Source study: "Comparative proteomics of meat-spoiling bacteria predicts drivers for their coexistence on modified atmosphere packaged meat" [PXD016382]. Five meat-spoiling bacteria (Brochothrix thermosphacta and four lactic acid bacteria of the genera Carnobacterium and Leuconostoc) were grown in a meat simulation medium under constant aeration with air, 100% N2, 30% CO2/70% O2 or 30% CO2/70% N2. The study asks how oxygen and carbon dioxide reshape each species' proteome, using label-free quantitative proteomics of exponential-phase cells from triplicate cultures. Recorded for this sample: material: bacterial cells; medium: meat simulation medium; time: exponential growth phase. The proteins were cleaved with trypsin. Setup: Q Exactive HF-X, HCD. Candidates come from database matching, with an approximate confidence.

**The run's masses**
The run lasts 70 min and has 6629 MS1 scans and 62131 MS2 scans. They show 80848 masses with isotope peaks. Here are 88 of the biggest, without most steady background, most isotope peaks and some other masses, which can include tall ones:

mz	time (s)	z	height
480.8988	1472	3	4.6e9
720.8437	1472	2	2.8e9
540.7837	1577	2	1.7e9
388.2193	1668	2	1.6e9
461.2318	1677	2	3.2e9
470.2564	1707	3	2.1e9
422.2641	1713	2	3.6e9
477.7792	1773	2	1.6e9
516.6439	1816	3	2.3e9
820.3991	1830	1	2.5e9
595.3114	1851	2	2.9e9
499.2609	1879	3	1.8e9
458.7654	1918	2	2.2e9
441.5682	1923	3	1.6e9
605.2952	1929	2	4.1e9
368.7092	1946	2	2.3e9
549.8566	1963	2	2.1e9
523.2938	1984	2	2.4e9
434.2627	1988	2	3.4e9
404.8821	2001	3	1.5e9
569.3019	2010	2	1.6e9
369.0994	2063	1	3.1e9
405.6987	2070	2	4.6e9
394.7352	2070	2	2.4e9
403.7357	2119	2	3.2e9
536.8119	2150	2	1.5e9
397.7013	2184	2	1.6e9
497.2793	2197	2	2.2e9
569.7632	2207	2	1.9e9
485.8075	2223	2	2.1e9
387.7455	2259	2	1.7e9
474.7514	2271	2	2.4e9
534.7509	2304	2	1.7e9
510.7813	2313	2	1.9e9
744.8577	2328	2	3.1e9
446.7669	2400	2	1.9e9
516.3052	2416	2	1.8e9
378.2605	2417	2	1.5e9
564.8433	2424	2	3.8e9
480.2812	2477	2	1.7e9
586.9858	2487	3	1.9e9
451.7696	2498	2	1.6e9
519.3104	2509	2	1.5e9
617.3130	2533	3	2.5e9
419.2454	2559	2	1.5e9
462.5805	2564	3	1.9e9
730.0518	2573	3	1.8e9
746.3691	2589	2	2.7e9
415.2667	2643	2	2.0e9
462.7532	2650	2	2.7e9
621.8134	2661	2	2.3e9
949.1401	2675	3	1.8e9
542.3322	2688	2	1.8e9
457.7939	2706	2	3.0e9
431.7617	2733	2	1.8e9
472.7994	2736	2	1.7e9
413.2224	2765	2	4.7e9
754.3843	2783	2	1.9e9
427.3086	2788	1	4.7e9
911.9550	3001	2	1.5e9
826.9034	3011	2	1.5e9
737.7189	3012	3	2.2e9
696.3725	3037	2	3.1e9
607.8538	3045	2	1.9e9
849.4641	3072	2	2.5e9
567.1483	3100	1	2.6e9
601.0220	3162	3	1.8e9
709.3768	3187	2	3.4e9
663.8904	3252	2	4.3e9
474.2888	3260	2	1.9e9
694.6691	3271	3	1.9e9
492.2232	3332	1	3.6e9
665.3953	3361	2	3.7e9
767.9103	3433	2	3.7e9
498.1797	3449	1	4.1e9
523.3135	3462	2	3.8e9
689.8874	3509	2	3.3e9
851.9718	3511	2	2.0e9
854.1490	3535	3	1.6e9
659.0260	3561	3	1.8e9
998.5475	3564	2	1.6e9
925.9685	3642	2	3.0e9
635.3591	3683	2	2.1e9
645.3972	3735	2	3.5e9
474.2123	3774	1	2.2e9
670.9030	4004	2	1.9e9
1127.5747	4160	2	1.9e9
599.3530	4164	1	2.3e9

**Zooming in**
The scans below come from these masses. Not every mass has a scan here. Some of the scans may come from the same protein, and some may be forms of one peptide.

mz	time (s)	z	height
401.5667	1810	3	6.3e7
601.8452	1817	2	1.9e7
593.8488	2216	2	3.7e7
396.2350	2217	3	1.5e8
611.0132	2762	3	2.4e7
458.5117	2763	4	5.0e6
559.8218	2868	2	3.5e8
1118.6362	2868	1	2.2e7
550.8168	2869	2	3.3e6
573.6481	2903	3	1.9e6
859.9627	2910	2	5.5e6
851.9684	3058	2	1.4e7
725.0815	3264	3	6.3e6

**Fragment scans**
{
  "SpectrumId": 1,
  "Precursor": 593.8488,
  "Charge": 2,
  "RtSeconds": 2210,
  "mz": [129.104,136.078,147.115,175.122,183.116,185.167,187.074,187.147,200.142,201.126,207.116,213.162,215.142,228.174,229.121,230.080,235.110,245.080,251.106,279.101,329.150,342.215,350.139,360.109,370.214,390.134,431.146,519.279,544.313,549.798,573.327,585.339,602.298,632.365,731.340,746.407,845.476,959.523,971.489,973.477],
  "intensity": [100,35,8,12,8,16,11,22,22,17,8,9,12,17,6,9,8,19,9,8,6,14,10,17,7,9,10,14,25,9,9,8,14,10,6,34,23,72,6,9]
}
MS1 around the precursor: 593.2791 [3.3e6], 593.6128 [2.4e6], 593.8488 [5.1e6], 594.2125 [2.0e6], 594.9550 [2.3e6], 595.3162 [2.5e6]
Identified fragments:
| m/z | ion |
|---|---|
| 959.523 | y8 |
| 746.407 | y6 |
| 544.313 | y9++ |
| 845.476 | y7 |
| 228.174 | b2 |
| 342.215 | b3 |
| 519.279 | y4 |
| 175.122 | y1 |
| 632.365 | y5 |
| 585.339 | parent-NH3++ |
Interpretation: VKNVNIMNVR
P(correct): 99%
From: Large ribosomal subunit protein uL23 (rplW, A0AAW9JV42)

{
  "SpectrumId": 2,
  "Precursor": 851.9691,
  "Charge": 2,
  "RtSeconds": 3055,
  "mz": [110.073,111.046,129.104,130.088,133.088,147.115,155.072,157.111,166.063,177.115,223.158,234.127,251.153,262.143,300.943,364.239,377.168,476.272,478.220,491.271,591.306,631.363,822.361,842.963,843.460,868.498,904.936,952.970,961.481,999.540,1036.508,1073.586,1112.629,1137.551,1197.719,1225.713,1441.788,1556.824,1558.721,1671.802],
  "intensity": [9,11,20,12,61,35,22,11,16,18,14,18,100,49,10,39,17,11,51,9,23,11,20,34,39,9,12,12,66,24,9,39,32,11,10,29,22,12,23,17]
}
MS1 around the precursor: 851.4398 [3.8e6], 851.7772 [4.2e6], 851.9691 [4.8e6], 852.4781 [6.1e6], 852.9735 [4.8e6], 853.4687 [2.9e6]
Identified fragments:
| m/z | ion |
|---|---|
| 478.220 | y4 |
| 262.143 | y2 |
| 843.460 | parent-NH3++ |
| 147.115 | y1 |
| 842.963 | parent-H2O++ |
| 1112.629 | b10 |
| 1225.713 | b11 |
| 999.540 | b9 |
| 591.306 | y5 |
| 1441.788 | b13 |
| 129.104 | y1-H2O |
| 377.168 | y3 |
| 1556.824 | b14 |
| 130.088 | y1-NH3 |
| 1197.719 | a11 |
| 491.271 | b9-H2O++ |
| 868.498 | b8 |
Interpretation: RPVITEATMLITDDK
P(correct): 99%
From: Large ribosomal subunit protein uL23 (rplW, A0AAW9JV42)

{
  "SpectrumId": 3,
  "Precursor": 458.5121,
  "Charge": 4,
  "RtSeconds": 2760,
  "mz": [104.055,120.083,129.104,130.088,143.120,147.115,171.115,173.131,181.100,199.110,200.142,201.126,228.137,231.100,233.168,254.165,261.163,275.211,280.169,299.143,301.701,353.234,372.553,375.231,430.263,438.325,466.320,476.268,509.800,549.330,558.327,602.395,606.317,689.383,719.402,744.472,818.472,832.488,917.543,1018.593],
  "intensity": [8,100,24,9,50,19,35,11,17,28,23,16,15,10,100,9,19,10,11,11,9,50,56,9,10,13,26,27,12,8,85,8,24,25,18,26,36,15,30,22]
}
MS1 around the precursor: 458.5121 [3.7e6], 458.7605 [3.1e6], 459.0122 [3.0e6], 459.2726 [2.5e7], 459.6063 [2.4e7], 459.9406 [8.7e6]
Compared with scan 2, the neutral mass is about 128.10 Da heavier. Shared peaks include scan 2's y1. Moved by the same mass: that scan's y4 to 606.317 (y5 here), y5 to 719.402 (y6 here).
Identified fragments:
| m/z | ion |
|---|---|
| 353.234 | b3 |
| 466.320 | b4 |
| 606.317 | y5 |
| 129.104 | y1-H2O |
| 147.115 | y1 |
| 719.402 | y6 |
| 832.488 | y7 |
| 438.325 | a4 |
| 275.211 | y2 |
| 254.165 | b2 |
| 130.088 | y1-NH3 |
| 104.055 | imm M |
Interpretation: RPVITEATMLITDDKK
P(correct): 99%
From: Large ribosomal subunit protein uL23 (rplW, A0AAW9JV42)
Another precursor seems to contribute: FLPTVSEVKLDK (3+, m/z 459.27): b2 261.163, y3 375.231, y5 602.395, y7 818.472, y8 917.543, y9 1018.593

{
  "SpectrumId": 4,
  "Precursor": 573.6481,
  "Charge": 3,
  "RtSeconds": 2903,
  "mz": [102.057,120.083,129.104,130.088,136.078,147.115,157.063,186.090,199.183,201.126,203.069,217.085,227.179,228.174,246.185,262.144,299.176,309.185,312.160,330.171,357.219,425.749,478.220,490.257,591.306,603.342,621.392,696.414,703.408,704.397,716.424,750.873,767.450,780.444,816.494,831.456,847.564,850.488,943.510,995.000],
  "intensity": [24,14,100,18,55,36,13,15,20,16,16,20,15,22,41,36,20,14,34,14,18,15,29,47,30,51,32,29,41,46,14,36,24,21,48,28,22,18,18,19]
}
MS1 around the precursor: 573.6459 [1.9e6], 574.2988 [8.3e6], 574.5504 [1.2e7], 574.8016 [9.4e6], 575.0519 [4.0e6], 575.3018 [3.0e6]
Against scan 2, the neutral mass is about 16.00 Da heavier. Shared peaks include scan 2's y1, y2, y4 and y5.
Identified fragments:
| m/z | ion |
|---|---|
| 129.104 | y1-H2O |
| 704.397 | y6 |
| 262.144 | y2 |
| 147.115 | y1 |
| 312.160 | internal-ITD-H2O |
| 591.306 | y5 |
| 478.220 | y4 |
| 696.414 | b6 |
| 767.450 | b7 |
| 102.057 | imm E |
| 850.488 | b8-H2O |
| 130.088 | y1-NH3 |
| 425.749 | b8-H2O++ |
| 330.171 | internal-ITD |
Interpretation: RPVITEATM[Oxidation]LITDDK
P(correct): 90%
From: Large ribosomal subunit protein uL23 (rplW, A0AAW9JV42)

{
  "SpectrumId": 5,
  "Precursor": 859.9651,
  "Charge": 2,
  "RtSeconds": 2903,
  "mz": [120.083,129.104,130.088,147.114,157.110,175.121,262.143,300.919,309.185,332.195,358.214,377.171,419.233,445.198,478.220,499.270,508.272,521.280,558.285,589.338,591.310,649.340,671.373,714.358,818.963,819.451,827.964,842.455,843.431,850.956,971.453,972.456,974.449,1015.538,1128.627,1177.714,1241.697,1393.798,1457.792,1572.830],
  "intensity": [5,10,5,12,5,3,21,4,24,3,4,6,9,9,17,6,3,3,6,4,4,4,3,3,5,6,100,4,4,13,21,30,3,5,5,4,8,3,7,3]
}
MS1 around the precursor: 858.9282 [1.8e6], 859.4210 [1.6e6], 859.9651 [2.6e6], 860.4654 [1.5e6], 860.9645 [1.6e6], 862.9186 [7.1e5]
Same neutral mass as scan 4, in a different charge state and at about the same time. The peaks in common include that scan's y1, y2, y4 and y5.
Identified fragments:
| m/z | ion |
|---|---|
| 827.964 | parent-CH4SO++ |
| 262.143 | y2 |
| 478.220 | y4 |
| 850.956 | parent-H2O++ |
| 147.114 | y1 |
| 129.104 | y1-H2O |
| 445.198 | internal-ITDD |
| 1241.697 | b11 |
| 1457.792 | b13 |
| 377.171 | y3 |
| 499.270 | b9-H2O++ |
| 1128.627 | b10 |
| 1015.538 | b9 |
| 130.088 | y1-NH3 |
| 591.310 | y5 |
| 1177.714 | b11-CH4SO |
| 1572.830 | b14 |
| 508.272 | b9++ |
Interpretation: RPVITEATM[Oxidation]LITDDK
P(correct): 90%
From: Large ribosomal subunit protein uL23 (rplW, A0AAW9JV42)

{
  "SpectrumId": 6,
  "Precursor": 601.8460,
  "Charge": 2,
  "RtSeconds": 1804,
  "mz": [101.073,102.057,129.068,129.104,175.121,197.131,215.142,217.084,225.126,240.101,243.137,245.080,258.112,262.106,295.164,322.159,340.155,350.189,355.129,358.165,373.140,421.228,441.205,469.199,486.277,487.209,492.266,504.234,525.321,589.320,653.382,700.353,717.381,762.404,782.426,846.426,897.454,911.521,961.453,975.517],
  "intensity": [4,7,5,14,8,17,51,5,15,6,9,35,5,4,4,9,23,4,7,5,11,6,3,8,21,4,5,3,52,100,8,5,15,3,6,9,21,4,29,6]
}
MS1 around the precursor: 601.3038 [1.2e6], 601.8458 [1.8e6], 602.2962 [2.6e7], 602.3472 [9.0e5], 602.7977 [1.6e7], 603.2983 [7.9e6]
Against scan 1, the neutral mass is about 15.99 Da heavier. Shared peaks include that scan's y1. Moved by the same mass: scan 1's y6 to 762.404, y8 to 975.517.
Identified fragments:
| m/z | ion |
|---|---|
| 175.121 | y1 |
| 975.517 | y8 |
| 762.404 | y6 |
Interpretation: VKNVNIM[Oxidation]NVR
P(correct): 90%
From: Large ribosomal subunit protein uL23 (rplW, A0AAW9JV42)

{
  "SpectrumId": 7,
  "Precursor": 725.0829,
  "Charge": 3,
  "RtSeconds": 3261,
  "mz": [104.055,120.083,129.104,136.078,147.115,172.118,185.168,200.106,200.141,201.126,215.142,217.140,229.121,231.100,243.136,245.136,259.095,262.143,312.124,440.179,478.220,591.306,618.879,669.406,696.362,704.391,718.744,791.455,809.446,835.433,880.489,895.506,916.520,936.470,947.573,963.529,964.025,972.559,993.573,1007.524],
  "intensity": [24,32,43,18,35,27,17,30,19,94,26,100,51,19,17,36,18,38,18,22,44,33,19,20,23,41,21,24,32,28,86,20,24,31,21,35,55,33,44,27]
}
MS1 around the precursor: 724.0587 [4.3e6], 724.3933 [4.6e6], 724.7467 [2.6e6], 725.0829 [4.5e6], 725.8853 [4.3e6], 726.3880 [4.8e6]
Identified fragments:
| m/z | ion |
|---|---|
| 217.140 | internal-ML-CO |
| 201.126 | a2 |
| 229.121 | b2 |
| 478.220 | y4 |
| 129.104 | y1-H2O |
| 704.391 | y6 |
| 262.143 | y2 |
| 245.136 | internal-ML |
| 147.115 | y1 |
| 591.306 | y5 |
| 972.559 | y17++ |
| 835.433 | y7 |
| 1007.524 | y9 |
| 215.142 | internal-IT |
| 104.055 | imm M |
| 718.744 | parent-H2O+++ |
| 669.406 | b12++ |
| 618.879 | b11++ |
| 231.100 | y4-NH3++ |
Interpretation: DIIKRPVITEATMLITDDK isolated at M+1
P(correct): 99%
From: Large ribosomal subunit protein uL23 (rplW, A0AAW9JV42)

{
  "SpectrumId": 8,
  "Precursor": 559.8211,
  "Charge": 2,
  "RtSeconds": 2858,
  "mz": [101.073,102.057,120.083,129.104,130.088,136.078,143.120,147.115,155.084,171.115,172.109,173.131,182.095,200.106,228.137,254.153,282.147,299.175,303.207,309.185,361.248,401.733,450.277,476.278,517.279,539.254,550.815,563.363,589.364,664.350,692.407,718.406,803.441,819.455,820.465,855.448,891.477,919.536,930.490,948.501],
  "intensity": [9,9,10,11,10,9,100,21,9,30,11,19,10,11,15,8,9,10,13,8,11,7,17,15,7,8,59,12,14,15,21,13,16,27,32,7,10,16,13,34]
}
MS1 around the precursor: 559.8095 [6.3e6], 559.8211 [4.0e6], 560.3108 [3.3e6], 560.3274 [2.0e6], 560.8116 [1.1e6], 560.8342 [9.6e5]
Identified fragments:
| m/z | ion |
|---|---|
| 550.815 | parent-H2O++ |
| 820.465 | y7 |
| 692.407 | y6 |
| 147.115 | y1 |
| 450.277 | y4 |
| 803.441 | y7-NH3 |
| 919.536 | y8 |
| 228.137 | internal-VQ |
| 303.207 | y3 |
| 563.363 | y5 |
| 172.109 | a2 |
| 129.104 | y1-H2O |
| 200.106 | b2 |
| 130.088 | y1-NH3 |
| 182.095 | b2-H2O |
| 299.175 | b3 |
| 120.083 | imm F |
| 101.073 | a1 |
| 282.147 | b3-NH3 |
| 102.057 | imm E |
| 539.254 | b5-NH3 |
| 401.733 | y7-H2O++ |
| 855.448 | b8-H2O |
Interpretation: QAVQEIFGVK
P(correct): 99%
From: Large ribosomal subunit protein uL23 (rplW, A0AAW9JV42)
Another precursor seems to contribute: GIETELDTLK (2+, m/z 559.81): b2 171.115, y3 361.248, y4 476.278, y5 589.364, y6 718.406, y7 819.455, y8 948.501

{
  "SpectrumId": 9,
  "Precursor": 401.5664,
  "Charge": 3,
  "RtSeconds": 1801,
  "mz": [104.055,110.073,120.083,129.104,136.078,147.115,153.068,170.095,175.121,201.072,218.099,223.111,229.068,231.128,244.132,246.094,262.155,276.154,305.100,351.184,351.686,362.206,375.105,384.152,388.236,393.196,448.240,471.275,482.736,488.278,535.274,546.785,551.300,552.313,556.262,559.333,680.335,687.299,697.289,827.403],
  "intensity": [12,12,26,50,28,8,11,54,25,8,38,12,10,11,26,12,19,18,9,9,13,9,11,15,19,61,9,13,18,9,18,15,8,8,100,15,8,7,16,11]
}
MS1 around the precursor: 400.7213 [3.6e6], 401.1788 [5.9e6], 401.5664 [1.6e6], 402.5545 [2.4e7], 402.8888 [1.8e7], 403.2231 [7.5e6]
Compared with scan 1, this peptide measures about 15.99 Da heavier. Recurring here: scan 1's y1. Shifted by that mass, divided by the ion's charge: scan 1's y4 to 535.274, y9++ to 552.313.
Identified fragments:
| m/z | ion |
|---|---|
| 175.121 | y1 |
| 388.236 | y3 |
| 535.274 | y4 |
| 104.055 | imm M |
| 552.313 | y9++ |
Interpretation: VKNVNIM[Oxidation]NVR
P(correct): 90%
From: Large ribosomal subunit protein uL23 (rplW, A0AAW9JV42)

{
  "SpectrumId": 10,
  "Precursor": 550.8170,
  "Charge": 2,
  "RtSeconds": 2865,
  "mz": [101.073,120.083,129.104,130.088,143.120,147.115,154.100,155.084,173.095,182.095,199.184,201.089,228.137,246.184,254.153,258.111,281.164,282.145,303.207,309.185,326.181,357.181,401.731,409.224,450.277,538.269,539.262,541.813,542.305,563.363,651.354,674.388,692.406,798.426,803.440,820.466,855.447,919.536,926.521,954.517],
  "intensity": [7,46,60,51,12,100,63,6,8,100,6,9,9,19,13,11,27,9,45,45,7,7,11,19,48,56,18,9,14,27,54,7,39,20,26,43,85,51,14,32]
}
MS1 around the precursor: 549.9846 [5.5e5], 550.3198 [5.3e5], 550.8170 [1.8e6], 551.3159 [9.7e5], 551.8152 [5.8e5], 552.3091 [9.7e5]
Identified fragments: none
Interpretation: no reliable match

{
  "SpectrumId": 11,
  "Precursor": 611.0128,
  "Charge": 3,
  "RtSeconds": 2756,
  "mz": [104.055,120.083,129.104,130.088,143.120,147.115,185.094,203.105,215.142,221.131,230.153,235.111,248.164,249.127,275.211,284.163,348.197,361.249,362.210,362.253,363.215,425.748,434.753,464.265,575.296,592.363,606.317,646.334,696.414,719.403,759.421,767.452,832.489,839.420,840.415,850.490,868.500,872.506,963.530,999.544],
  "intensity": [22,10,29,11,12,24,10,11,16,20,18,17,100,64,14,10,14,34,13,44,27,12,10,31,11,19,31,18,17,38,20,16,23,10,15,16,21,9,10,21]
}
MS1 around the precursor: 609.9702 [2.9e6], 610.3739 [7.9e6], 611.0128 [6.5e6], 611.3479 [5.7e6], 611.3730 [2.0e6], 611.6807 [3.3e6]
Same neutral mass as scan 3, in a different charge state and at about the same time. Shared peaks include scan 3's y1, y2, y5, y6 and y7.
Identified fragments:
| m/z | ion |
|---|---|
| 719.403 | y6 |
| 606.317 | y5 |
| 129.104 | y1-H2O |
| 147.115 | y1 |
| 832.489 | y7 |
| 104.055 | imm M |
| 999.544 | b9 |
| 868.500 | b8 |
| 696.414 | b6 |
| 850.490 | b8-H2O |
| 767.452 | b7 |
| 275.211 | y2 |
| 425.748 | b8-H2O++ |
| 130.088 | y1-NH3 |
| 963.530 | y8 |
| 434.753 | b8++ |
Interpretation: RPVITEATMLITDDKK
P(correct): 99%
From: Large ribosomal subunit protein uL23 (rplW, A0AAW9JV42)
Another precursor seems to contribute: YAIILAAGQGSR (2+, m/z 610.35): b2 235.111, b3 348.197, y6 575.296, y7 646.334, y8 759.421, y9 872.506

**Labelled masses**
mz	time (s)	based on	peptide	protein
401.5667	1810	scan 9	VKNVNIM[Oxidation]NVR	rplW
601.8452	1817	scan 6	VKNVNIM[Oxidation]NVR	rplW
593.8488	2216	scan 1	VKNVNIMNVR	rplW
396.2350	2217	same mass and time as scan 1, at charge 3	VKNVNIMNVR	rplW
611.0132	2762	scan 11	RPVITEATMLITDDKK	rplW
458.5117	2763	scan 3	RPVITEATMLITDDKK	rplW
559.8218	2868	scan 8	QAVQEIFGVK	rplW
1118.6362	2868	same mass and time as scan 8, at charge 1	QAVQEIFGVK	rplW
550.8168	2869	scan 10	unknown	-
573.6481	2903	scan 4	RPVITEATM[Oxidation]LITDDK	rplW
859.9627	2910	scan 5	RPVITEATM[Oxidation]LITDDK	rplW
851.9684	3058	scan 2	RPVITEATMLITDDK	rplW
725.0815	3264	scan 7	DIIKRPVITEATMLITDDK isolated at M+1	rplW

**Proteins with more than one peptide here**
- Scans 1, 2, 3, 4, 5, 6, 7, 8, 9 and 11: 5 peptides of Large ribosomal subunit protein uL23 (rplW, A0AAW9JV42). These scans cover residues 5-24 and 40-59 of its 94 residues.